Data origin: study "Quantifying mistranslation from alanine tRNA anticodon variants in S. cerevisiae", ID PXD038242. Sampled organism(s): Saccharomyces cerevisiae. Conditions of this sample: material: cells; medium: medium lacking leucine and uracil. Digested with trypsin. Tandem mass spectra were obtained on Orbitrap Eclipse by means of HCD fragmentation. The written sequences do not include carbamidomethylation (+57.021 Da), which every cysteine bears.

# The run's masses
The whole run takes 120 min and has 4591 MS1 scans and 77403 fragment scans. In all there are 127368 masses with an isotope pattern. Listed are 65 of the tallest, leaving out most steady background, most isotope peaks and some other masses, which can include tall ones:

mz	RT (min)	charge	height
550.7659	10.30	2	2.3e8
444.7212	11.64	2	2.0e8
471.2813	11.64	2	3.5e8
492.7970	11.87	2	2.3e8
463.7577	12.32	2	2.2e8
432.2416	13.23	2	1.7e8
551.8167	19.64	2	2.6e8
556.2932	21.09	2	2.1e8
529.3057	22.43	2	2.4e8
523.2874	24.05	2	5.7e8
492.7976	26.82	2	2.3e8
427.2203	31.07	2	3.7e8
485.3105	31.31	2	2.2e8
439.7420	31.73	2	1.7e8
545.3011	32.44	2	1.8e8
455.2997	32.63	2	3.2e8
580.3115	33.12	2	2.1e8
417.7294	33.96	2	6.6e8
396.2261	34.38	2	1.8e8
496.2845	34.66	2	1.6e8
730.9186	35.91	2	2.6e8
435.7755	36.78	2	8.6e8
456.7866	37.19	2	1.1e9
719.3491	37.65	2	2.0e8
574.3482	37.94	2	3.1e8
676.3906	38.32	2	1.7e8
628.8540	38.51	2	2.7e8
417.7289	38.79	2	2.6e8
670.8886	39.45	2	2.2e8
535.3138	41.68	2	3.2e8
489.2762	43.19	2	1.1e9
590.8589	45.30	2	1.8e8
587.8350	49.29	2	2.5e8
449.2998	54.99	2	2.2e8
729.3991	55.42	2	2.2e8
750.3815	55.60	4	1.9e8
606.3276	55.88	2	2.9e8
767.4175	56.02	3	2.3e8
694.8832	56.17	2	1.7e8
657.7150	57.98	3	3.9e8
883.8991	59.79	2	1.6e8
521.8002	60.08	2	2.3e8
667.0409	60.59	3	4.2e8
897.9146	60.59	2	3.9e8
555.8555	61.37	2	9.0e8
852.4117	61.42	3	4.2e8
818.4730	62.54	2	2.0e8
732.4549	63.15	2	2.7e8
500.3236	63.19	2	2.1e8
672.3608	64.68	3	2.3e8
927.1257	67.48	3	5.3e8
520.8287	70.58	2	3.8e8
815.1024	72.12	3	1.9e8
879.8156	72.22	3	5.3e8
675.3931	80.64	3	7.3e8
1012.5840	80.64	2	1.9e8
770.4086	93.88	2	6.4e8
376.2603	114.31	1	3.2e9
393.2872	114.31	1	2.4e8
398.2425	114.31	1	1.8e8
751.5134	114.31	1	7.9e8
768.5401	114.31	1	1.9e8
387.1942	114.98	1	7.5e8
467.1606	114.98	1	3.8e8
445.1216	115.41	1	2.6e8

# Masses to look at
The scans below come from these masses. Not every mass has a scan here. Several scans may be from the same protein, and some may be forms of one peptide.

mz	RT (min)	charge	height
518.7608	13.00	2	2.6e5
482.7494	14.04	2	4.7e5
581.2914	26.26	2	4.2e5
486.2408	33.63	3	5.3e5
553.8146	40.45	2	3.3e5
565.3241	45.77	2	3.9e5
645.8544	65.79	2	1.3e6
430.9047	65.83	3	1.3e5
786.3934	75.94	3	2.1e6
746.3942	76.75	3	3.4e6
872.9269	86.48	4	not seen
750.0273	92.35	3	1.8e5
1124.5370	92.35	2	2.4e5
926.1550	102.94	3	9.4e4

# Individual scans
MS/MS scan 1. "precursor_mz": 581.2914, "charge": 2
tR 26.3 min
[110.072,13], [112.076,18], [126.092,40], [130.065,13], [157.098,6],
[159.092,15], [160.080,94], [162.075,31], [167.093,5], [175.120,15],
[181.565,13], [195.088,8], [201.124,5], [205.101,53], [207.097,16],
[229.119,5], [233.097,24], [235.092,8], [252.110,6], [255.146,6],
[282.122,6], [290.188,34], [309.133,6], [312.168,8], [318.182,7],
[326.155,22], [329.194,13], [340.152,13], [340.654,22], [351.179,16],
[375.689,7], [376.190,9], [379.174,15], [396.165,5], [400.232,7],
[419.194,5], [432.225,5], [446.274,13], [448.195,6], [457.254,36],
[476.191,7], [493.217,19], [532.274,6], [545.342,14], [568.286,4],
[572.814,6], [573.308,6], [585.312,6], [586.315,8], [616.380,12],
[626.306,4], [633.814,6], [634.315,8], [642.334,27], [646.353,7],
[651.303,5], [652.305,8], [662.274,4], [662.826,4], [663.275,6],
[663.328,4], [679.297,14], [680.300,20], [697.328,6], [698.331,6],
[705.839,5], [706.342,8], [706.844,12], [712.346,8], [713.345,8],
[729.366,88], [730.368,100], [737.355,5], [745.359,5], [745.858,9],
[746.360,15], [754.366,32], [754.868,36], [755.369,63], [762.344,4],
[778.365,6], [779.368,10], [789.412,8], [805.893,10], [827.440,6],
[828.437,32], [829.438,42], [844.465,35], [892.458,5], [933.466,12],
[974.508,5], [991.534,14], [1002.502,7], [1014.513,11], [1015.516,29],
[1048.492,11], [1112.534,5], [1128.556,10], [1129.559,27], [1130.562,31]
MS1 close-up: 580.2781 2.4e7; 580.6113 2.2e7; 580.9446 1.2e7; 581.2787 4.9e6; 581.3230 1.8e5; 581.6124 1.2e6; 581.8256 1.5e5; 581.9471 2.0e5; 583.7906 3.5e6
ID: LDGSSK[+42.0106]LEDR (highly likely)
Fragment assignments: 175.120 y1, 419.194 y3, 532.274 y4, 789.412 y6, 933.466 y8, 1048.492 y9, 229.119 b2, 201.124 a2, 126.092 imm. K(ac)-NH3

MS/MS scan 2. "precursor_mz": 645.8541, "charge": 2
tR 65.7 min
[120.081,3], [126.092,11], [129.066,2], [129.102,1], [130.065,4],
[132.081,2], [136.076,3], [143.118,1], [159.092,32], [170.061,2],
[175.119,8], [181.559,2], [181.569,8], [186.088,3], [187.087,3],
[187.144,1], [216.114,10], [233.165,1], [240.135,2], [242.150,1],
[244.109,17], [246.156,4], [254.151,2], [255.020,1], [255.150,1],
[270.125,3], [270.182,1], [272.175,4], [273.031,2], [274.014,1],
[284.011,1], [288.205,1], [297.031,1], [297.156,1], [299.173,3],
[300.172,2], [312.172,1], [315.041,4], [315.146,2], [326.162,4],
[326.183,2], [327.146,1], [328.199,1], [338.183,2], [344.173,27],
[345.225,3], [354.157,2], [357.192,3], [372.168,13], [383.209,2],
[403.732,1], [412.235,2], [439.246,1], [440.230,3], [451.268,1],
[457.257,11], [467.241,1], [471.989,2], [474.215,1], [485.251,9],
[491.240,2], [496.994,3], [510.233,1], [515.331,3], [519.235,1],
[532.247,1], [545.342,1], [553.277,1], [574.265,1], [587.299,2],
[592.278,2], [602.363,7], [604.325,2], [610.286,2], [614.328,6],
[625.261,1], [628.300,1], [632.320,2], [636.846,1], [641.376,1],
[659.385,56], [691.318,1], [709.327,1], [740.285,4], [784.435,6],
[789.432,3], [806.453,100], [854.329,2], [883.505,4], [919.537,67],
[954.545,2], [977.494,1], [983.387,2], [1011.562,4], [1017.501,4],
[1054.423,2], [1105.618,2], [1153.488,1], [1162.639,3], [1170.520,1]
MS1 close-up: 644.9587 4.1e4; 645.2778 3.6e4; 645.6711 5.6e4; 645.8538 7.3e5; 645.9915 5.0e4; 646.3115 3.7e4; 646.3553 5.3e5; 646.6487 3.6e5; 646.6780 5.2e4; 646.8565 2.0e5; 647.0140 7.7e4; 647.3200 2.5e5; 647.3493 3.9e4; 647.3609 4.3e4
ID: GAGWLFGSK[+42.0106]VAR (almost certain)
Fragment assignments: 175.119 y1, 246.156 y2, 345.225 y3, 515.331 y4, 602.363 y5, 659.385 y6, 806.453 y7, 403.732 y7(2+), 919.537 y8, 1105.618 y9, 1162.639 y10, 129.066 b2, 186.088 b3, 372.168 b4, 485.251 b5, 632.320 b6, 328.199 y3-NH3, 641.376 y6-H2O, 789.432 y7-NH3, 451.268 y8-H2O(2+), 354.157 b4-H2O, 467.241 b5-H2O, 344.173 a4, 457.257 a5, 604.325 a6, 636.846 prec-H2O(2+), 216.114 internal GW-CO, 244.109 internal GW, 270.182 internal K[+42.0106]V, 272.175 internal WL-CO, 300.172 internal WL, 315.146 internal AGW, 357.192 internal GWL, 120.081 imm. F, 126.092 imm. K(ac)-NH3, 143.118 imm. K(ac), 159.092 imm. W

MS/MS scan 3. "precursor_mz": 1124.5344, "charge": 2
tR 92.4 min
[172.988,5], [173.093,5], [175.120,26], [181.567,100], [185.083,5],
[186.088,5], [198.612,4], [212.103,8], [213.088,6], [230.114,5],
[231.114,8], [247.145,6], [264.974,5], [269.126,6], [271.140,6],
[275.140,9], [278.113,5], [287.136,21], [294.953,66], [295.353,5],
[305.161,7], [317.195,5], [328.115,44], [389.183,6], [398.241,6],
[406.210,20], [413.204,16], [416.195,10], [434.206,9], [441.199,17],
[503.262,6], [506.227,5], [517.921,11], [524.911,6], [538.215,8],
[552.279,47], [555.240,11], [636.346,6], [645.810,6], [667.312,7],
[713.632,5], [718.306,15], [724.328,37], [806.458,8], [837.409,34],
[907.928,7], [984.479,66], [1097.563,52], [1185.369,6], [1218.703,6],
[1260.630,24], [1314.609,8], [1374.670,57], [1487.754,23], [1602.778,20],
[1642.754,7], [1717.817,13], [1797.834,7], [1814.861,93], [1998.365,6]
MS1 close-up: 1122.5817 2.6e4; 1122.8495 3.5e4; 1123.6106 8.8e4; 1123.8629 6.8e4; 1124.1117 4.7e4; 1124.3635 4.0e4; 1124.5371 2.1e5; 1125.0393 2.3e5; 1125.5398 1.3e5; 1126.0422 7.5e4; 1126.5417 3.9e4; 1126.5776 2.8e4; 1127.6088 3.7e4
ID: TAGGFPDDINYIFLGDYVDR (almost certain)
Fragment assignments: 175.120 y1, 552.279 y4, 667.312 y5, 724.328 y6, 837.409 y7, 984.479 y8, 1097.563 y9, 1260.630 y10, 1374.670 y11, 1487.754 y12, 1602.778 y13, 1717.817 y14, 1814.861 y15, 907.928 y15(2+), 173.093 b2, 230.114 b3, 287.136 b4, 434.206 b5, 1797.834 y15-NH3, 212.103 b3-H2O, 269.126 b4-H2O, 416.195 b5-H2O, 406.210 a5, 186.088 internal AGG, 213.088 internal PD, 278.113 internal NY, 328.115 internal PDD, 441.199 internal PDDI, 506.227 internal DINY, 555.240 internal PDDIN, 718.306 internal PDDINY

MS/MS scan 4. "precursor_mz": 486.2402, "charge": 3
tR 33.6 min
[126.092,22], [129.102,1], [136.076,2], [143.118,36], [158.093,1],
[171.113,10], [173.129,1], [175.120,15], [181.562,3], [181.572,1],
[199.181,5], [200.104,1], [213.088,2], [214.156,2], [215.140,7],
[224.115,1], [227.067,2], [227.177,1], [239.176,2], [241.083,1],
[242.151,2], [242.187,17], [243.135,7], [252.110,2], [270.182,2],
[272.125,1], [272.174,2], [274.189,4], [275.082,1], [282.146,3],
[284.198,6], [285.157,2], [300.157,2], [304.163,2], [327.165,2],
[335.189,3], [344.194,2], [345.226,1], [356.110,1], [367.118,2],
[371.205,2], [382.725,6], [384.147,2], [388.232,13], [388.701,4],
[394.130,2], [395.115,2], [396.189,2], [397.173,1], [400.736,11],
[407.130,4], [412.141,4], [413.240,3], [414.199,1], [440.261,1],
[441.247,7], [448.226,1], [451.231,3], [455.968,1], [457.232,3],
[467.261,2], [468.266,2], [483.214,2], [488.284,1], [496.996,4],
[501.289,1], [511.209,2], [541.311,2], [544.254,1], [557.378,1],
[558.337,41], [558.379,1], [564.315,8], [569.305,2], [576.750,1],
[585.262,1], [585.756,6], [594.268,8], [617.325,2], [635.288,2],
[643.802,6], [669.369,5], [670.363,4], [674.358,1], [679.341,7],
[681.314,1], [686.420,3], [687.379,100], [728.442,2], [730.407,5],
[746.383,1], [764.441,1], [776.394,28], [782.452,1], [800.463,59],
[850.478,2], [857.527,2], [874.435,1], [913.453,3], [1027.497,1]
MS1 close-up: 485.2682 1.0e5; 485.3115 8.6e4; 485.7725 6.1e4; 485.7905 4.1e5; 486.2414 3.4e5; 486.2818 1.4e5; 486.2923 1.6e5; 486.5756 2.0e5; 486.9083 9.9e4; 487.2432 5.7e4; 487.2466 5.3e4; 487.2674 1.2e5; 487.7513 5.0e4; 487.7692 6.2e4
ID: K[+42.0106]VCNHPDLFER (almost certain)
Fragment assignments: 175.120 y1, 304.163 y2, 451.231 y3, 564.315 y4, 679.341 y5, 776.394 y6, 388.701 y6(2+), 913.453 y7, 457.232 y7(2+), 1027.497 y8, 594.268 y9(2+), 643.802 y10(2+), 270.182 b2, 544.254 b4, 681.314 b5, 158.093 y1-NH3, 448.226 y7-H2O(2+), 585.262 y9-H2O(2+), 585.756 y9-NH3(2+), 635.288 y10-NH3(2+), 143.118 a1, 242.187 a2, 412.141 internal CNH, 511.209 internal VCNH, 126.092 imm. K(ac)-NH3

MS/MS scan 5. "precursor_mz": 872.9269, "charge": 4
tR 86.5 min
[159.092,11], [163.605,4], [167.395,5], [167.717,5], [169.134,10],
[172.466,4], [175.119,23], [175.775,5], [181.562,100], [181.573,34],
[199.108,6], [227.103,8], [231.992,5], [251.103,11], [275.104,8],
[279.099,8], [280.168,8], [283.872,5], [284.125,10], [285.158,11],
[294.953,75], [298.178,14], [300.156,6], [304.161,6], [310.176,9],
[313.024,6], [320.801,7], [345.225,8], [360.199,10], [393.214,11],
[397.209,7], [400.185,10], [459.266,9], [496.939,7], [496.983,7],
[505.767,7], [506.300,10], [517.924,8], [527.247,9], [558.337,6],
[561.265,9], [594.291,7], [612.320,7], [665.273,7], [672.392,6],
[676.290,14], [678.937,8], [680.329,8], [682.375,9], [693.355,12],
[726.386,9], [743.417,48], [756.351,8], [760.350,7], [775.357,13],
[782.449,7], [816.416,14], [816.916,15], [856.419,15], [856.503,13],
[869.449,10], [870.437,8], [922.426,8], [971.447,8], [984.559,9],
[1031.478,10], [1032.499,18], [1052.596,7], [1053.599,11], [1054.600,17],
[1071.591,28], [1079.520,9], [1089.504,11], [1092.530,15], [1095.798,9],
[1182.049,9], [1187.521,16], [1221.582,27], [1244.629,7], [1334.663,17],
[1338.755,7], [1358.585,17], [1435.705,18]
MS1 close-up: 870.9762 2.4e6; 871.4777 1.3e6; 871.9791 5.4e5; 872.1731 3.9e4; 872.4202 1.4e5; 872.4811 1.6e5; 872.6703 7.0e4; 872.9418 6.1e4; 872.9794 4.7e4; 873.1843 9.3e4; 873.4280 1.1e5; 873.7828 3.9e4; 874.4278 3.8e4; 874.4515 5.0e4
ID: unassigned

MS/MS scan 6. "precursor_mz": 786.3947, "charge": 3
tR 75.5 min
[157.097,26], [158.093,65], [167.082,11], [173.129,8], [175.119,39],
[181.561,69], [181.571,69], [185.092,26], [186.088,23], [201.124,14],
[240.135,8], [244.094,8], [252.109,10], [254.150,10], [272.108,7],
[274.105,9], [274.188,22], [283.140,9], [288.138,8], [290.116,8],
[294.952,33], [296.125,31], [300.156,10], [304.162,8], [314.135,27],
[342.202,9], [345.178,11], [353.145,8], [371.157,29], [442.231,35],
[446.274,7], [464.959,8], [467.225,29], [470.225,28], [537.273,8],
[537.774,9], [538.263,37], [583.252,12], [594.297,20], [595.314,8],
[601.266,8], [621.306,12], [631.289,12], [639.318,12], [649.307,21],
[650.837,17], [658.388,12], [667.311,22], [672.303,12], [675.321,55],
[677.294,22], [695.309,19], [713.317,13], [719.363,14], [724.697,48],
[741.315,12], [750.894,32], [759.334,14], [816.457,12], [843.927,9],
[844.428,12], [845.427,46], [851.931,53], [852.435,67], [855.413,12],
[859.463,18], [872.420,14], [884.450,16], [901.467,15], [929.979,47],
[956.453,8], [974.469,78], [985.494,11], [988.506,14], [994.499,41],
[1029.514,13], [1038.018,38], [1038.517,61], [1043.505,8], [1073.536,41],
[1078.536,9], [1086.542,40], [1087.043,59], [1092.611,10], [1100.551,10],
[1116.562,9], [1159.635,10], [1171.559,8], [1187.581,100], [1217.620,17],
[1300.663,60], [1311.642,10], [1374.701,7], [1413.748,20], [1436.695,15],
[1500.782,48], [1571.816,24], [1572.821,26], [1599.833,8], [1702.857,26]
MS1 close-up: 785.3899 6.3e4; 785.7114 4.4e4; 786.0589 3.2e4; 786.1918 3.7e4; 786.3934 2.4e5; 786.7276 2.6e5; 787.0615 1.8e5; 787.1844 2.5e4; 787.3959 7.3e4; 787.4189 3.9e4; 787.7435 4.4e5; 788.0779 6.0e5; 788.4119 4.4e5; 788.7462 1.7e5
ID: NAPSEGVMASLLNVEK[+42.0106]HAYER (almost certain)
Fragment assignments: 175.119 y1, 304.162 y2, 467.225 y3, 538.263 y4, 675.321 y5, 845.427 y6, 974.469 y7, 1073.536 y8, 537.273 y8(2+), 1187.581 y9, 594.297 y9(2+), 1300.663 y10, 650.837 y10(2+), 1413.748 y11, 1500.782 y12, 750.894 y12(2+), 1571.816 y13, 1702.857 y14, 851.931 y14(2+), 901.467 y15(2+), 929.979 y16(2+), 994.499 y17(2+), 1038.018 y18(2+), 1086.542 y19(2+), 724.697 y19(3+), 186.088 b2, 283.140 b3, 956.453 y7-H2O, 985.494 y17-H2O(2+), 353.145 b4-NH3, 158.093 a2, 157.097 internal GV, 167.082 internal PS-H2O, 173.129 internal SL-CO, 185.092 internal PS, 201.124 internal SL, 272.108 internal MAS-H2O, 274.105 internal SEG, 288.138 internal GVM, 290.116 internal MAS, 296.125 internal PSE-H2O, 300.156 internal EK[+42.0106], 314.135 internal PSE, 371.157 internal PSEG, 470.225 internal PSEGV, 601.266 internal PSEGVM, 537.774 y8(2+) 13C, 852.435 y14(2+) 13C, 1038.517 y18(2+) 13C, 1087.043 y19(2+) 13C, 1572.821 y13 13C

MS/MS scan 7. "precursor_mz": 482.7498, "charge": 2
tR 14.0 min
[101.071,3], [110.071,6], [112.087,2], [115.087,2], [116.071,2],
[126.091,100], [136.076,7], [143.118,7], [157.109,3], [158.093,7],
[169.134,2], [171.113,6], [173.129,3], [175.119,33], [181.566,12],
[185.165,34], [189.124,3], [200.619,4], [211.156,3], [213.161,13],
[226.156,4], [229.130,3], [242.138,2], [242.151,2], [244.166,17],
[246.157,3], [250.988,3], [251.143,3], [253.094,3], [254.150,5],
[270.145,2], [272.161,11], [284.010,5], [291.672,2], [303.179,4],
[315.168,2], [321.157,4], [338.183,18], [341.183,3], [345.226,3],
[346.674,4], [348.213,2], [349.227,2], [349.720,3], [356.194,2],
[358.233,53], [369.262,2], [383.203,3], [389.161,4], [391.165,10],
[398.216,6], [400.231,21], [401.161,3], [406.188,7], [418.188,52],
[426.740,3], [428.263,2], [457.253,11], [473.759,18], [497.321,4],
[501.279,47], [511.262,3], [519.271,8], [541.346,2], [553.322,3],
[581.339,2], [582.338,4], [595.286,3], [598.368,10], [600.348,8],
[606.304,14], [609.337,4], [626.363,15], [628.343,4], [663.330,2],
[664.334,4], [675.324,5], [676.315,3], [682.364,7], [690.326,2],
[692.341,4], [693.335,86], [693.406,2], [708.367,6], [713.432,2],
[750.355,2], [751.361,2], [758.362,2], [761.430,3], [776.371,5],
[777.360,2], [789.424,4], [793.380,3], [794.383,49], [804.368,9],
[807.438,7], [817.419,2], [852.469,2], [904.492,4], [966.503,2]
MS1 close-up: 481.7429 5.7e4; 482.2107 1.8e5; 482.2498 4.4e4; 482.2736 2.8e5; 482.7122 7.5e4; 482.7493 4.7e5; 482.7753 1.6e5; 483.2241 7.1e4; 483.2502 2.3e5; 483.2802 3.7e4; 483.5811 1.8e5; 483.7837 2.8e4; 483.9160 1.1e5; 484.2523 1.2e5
ID: K[+42.0106]TSSLCAR (highly likely)
Fragment assignments: 175.119 y1, 246.157 y2, 406.188 y3, 519.271 y4, 606.304 y5, 693.335 y6, 794.383 y7, 272.161 b2, 157.109 y1-H2O, 158.093 y1-NH3, 229.130 y2-NH3, 389.161 y3-NH3, 675.324 y6-H2O, 676.315 y6-NH3, 776.371 y7-H2O, 777.360 y7-NH3, 254.150 b2-H2O, 341.183 b3-H2O, 143.118 a1, 244.166 a2, 112.087 imm. R-NH3, 126.091 imm. K(ac)-NH3
Further peaks fit a co-eluting peptide: RVLQEYR [z=2] - 338.183 y2, 369.262 b3, 497.321 b4, 595.286 y4, 626.363 b5, 708.367 y5, 789.424 b6, 807.438 y6

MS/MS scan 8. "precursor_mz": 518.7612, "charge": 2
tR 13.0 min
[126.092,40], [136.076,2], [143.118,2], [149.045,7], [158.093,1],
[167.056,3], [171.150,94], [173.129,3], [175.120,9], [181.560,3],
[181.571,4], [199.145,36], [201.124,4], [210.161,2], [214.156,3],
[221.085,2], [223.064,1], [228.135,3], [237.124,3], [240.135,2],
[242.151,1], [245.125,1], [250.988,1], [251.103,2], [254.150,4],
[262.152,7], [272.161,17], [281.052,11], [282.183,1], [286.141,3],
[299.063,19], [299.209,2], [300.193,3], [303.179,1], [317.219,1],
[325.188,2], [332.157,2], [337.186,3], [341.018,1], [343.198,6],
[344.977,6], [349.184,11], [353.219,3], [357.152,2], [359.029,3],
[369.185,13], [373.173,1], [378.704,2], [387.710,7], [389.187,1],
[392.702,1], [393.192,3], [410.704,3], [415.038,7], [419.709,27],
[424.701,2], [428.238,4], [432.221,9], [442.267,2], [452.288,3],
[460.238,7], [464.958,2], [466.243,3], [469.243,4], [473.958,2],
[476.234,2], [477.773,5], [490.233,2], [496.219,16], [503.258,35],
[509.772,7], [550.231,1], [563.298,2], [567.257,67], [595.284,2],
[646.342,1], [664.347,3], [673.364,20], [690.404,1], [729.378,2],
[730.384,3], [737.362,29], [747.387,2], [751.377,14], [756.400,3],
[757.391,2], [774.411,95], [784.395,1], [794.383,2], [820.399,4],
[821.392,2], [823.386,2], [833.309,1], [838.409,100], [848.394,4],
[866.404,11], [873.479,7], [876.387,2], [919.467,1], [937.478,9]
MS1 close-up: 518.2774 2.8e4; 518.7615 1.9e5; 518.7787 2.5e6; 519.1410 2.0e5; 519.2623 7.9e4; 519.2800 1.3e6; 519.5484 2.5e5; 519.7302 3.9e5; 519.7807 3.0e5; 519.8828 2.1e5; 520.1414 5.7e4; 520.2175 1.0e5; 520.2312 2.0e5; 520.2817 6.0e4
ID: K[+42.0106]DSTK[+42.0106]MSR (about even)
Fragment assignments: 175.120 y1, 262.152 y2, 393.192 y3, 563.298 y4, 664.347 y5, 751.377 y6, 866.404 y7, 286.141 b2, 373.173 b3, 158.093 y1-NH3, 245.125 y2-NH3, 646.342 y5-H2O, 848.394 y7-H2O, 424.701 y7-H2O(2+), 143.118 a1, 126.092 imm. K(ac)-NH3

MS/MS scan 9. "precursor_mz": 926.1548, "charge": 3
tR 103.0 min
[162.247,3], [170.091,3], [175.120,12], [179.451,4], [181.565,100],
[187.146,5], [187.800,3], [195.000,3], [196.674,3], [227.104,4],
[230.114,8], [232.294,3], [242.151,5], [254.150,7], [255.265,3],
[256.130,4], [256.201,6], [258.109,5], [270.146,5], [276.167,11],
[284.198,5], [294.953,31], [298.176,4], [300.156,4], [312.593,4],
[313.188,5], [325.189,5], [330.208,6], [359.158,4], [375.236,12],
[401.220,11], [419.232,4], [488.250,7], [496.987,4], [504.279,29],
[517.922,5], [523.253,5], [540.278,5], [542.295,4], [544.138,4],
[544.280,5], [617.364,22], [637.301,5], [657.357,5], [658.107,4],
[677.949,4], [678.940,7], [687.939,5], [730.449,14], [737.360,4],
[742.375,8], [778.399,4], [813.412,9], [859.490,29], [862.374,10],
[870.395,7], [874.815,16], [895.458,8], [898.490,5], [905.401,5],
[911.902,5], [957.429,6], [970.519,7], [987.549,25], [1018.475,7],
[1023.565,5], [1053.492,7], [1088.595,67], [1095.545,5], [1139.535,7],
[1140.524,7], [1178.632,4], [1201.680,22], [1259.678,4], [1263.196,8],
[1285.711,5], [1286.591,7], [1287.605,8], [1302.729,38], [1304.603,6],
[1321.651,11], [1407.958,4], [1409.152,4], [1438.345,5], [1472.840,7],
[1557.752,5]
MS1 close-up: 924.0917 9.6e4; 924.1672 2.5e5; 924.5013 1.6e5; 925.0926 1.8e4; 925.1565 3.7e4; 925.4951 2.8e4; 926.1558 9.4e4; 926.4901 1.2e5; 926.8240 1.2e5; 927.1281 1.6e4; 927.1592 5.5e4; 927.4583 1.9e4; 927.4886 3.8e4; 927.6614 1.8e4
ID: TNGPK[+42.0106]NTDSLSFK[+42.0106]TITQELLEVTR (more likely than not)
Fragment assignments: 175.120 y1, 276.167 y2, 375.236 y3, 504.279 y4, 617.364 y5, 730.449 y6, 859.490 y7, 987.549 y8, 1088.595 y9, 1201.680 y10, 1302.729 y11, 1472.840 y12, 540.278 b5, 870.395 b8, 957.429 b9, 1304.603 b12, 895.458 b16(2+), 970.519 y8-NH3, 1285.711 y11-NH3, 523.253 b5-NH3, 637.301 b6-NH3, 737.360 b7-H2O, 1053.492 b10-NH3, 1139.535 b11-H2O, 1140.524 b11-NH3, 1557.752 b14-H2O, 230.114 internal TQ, 258.109 internal QE, 325.189 internal GPK[+42.0106], 359.158 internal TQE, 401.220 internal FK[+42.0106]T-H2O, 419.232 internal FK[+42.0106]T

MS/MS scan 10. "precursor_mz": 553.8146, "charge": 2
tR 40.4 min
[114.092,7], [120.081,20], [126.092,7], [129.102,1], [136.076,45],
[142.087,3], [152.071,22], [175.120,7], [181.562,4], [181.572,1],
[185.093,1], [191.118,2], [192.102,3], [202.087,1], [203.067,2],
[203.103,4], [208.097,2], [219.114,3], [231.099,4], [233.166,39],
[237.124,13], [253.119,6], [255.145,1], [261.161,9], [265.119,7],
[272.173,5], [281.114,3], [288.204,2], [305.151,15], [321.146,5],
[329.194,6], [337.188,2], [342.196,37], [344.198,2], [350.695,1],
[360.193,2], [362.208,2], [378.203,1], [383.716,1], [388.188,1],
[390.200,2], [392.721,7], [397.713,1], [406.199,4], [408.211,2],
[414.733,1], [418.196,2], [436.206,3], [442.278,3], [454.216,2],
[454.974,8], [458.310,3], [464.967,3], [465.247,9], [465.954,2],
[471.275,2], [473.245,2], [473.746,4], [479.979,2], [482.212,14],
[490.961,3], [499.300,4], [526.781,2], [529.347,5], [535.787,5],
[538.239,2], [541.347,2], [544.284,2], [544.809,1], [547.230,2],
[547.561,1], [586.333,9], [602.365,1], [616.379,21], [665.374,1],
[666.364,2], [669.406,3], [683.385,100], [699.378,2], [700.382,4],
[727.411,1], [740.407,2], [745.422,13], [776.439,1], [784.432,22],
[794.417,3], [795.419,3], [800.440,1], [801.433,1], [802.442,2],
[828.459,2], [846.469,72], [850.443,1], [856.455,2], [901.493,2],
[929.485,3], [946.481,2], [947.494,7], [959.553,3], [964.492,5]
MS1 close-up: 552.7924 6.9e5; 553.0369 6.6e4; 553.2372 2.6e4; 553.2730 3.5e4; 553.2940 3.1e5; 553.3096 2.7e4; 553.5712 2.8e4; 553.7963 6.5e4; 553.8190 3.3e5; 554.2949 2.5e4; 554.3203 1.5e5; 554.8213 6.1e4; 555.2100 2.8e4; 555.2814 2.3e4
ID: FITESAK[+42.0106]LR (almost certain)
Fragment assignments: 175.120 y1, 288.204 y2, 458.310 y3, 529.347 y4, 616.379 y5, 745.422 y6, 846.469 y7, 959.553 y8, 261.161 b2, 362.208 b3, 727.411 y6-H2O, 828.459 y7-H2O, 414.733 y7-H2O(2+), 471.275 y8-H2O(2+), 344.198 b3-H2O, 473.245 b4-H2O, 233.166 a2, 544.809 prec-H2O(2+), 120.081 imm. F, 126.092 imm. K(ac)-NH3

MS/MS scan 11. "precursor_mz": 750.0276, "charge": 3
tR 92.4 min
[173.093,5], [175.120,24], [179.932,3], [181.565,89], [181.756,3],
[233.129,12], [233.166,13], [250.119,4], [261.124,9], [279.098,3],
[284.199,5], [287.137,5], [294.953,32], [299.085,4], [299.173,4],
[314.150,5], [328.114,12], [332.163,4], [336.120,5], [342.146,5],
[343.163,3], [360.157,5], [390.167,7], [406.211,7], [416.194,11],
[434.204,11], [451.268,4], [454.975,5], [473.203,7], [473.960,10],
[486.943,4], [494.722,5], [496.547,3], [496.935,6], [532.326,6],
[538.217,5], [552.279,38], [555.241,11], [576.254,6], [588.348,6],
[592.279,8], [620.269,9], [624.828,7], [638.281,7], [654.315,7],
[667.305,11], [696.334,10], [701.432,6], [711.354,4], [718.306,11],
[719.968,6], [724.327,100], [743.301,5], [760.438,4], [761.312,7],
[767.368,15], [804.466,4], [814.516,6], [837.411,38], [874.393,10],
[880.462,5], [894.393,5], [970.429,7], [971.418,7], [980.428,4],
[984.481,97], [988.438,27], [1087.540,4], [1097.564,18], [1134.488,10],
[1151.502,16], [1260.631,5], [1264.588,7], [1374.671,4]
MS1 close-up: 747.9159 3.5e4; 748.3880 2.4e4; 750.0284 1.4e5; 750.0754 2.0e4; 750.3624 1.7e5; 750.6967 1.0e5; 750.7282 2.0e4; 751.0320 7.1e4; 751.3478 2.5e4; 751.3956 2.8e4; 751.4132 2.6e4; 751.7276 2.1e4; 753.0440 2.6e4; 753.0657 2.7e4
The same neutral mass as scan 3, in a different charge state and at about the same time. Recurring here: scan 3's y4, y5, y6, y7, y8, y9, y10 and y11.
ID: TAGGFPDDINYIFLGDYVDR (almost certain)
Fragment assignments: 175.120 y1, 552.279 y4, 667.305 y5, 724.327 y6, 837.411 y7, 984.481 y8, 1097.564 y9, 1260.631 y10, 1374.671 y11, 173.093 b2, 287.137 b4, 434.204 b5, 761.312 b8, 874.393 b9, 988.438 b10, 1151.502 b11, 1264.588 b12, 416.194 b5-H2O, 743.301 b8-H2O, 970.429 b10-H2O, 971.418 b10-NH3, 406.211 a5, 279.098 internal DY, 328.114 internal PDD, 336.120 internal GDY, 343.163 internal DIN, 360.157 internal FPD, 555.241 internal PDDIN, 718.306 internal PDDINY

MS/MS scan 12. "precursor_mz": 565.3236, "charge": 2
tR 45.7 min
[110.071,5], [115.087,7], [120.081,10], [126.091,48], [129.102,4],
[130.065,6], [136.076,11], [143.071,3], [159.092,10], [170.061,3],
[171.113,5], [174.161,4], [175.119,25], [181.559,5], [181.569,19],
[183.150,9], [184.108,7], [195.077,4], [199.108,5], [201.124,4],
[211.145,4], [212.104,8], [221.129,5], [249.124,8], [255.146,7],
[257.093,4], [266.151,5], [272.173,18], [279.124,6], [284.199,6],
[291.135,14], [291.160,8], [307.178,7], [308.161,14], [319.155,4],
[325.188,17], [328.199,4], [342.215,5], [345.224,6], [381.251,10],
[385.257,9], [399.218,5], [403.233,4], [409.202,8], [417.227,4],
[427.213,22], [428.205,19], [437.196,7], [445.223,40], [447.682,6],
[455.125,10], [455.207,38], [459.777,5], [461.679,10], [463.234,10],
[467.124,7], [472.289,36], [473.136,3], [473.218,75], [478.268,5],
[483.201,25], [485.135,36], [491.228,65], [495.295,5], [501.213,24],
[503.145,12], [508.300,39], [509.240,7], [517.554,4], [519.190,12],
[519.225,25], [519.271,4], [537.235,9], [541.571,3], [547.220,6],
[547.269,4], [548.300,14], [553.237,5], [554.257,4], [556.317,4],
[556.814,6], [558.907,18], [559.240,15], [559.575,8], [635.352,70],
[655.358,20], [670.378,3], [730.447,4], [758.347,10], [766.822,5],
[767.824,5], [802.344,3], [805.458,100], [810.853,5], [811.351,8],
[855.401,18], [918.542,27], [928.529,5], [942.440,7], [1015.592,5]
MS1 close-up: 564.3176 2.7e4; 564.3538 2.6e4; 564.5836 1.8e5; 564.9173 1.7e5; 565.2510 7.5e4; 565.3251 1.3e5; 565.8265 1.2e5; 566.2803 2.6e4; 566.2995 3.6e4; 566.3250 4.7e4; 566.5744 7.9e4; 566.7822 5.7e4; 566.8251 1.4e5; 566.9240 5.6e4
ID: NPIK[+42.0106]YSLPR (almost certain)
Fragment assignments: 175.119 y1, 272.173 y2, 385.257 y3, 472.289 y4, 635.352 y5, 805.458 y6, 403.233 y6(2+), 918.542 y7, 459.777 y7(2+), 1015.592 y8, 508.300 y8(2+), 212.104 b2, 325.188 b3, 495.295 b4, 478.268 b8(2+), 255.146 y2-NH3, 195.077 b2-NH3, 307.178 b3-H2O, 308.161 b3-NH3, 184.108 a2, 556.317 prec-H2O(2+), 556.814 prec-NH3(2+), 381.251 internal PIK[+42.0106], 126.091 imm. K(ac)-NH3, 136.076 imm. Y

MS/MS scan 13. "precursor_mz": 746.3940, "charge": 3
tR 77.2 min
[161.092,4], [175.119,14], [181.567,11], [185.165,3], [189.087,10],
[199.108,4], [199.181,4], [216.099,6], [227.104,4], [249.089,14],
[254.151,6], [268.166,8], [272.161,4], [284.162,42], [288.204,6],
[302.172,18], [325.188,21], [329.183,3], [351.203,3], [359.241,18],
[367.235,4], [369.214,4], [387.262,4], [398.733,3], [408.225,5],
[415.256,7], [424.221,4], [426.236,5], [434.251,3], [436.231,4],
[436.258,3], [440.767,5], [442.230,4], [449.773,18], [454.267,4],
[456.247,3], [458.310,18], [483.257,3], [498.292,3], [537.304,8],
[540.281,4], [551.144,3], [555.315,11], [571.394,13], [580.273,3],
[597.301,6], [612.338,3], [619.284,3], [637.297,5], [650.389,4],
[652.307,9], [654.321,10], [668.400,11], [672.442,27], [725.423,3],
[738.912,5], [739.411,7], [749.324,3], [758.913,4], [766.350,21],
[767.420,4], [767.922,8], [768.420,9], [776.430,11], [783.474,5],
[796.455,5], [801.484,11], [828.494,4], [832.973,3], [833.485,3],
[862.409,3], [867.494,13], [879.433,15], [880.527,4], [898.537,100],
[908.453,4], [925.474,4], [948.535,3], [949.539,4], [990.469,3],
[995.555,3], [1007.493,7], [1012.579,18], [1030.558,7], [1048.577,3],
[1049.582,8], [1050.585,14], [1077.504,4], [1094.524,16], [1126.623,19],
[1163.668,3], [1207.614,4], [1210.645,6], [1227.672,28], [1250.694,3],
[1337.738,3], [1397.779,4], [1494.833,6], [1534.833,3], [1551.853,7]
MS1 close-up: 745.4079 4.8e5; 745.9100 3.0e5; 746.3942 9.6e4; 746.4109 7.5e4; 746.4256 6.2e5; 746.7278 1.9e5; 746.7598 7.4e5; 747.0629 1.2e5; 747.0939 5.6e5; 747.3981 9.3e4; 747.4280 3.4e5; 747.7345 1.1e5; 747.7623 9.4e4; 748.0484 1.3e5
ID: VLDK[+42.0106]K[+42.0106]QAYLSQLNSEFNR (more likely than not); or [+42.0106]-VLDKK[+42.0106]QAYLSQLNSEFNR (less likely)
Same sequence; the site is what is uncertain.
Fragment assignments (first sequence): 175.119 y1, 436.231 y3, 652.307 y5, 766.350 y6, 879.433 y7, 1007.493 y8, 1094.524 y9, 1207.614 y10, 498.292 b4, 668.400 b5, 796.455 b6, 398.733 b6(2+), 867.494 b7, 434.251 b7(2+), 1030.558 b8, 749.324 y6-NH3, 862.409 y7-NH3, 990.469 y8-NH3, 1077.504 y9-NH3, 650.389 b5-H2O, 1126.623 b9-NH3, 185.165 a2, 329.183 internal LSQ, 456.247 internal DK[+42.0106]K[+42.0106]

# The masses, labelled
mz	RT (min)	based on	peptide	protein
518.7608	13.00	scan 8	K[+42.0106]DSTK[+42.0106]MSR (only a guess)	INO80, if the peptide is right
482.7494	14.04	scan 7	K[+42.0106]TSSLCAR	INO80
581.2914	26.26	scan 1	LDGSSK[+42.0106]LEDR	INO80
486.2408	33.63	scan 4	K[+42.0106]VCNHPDLFER	INO80
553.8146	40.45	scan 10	FITESAK[+42.0106]LR	INO80
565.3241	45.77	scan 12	NPIK[+42.0106]YSLPR	INO80
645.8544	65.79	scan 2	GAGWLFGSK[+42.0106]VAR	SIT4
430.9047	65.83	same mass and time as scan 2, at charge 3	GAGWLFGSK[+42.0106]VAR	SIT4
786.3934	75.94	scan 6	NAPSEGVMASLLNVEK[+42.0106]HAYER	INO80
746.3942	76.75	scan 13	VLDK[+42.0106]K[+42.0106]QAYLSQLNSEFNR (uncertain)	INO80, if the peptide is right
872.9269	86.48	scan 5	unknown	-
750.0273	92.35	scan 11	TAGGFPDDINYIFLGDYVDR	SIT4
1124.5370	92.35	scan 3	TAGGFPDDINYIFLGDYVDR	SIT4
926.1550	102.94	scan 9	TNGPK[+42.0106]NTDSLSFK[+42.0106]TITQELLEVTR (uncertain)	INO80, if the peptide is right

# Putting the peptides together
- Scans 1, 4, 6, 7, 10 and 12: 6 peptides of Chromatin-remodeling ATPase INO80 (INO80, P53115). These scans cover residues 505-512, 1009-1019, 1079-1087, 1180-1200, 1294-1302 and 1345-1354 of its 1489 residues. Scans 8, 9 and 13 may belong here too.
- Scans 2, 3 and 11: 2 peptides of Serine/threonine-protein phosphatase PP1-1 (SIT4, P20604). These scans cover residues 67-86 and 212-223 of its 311 residues.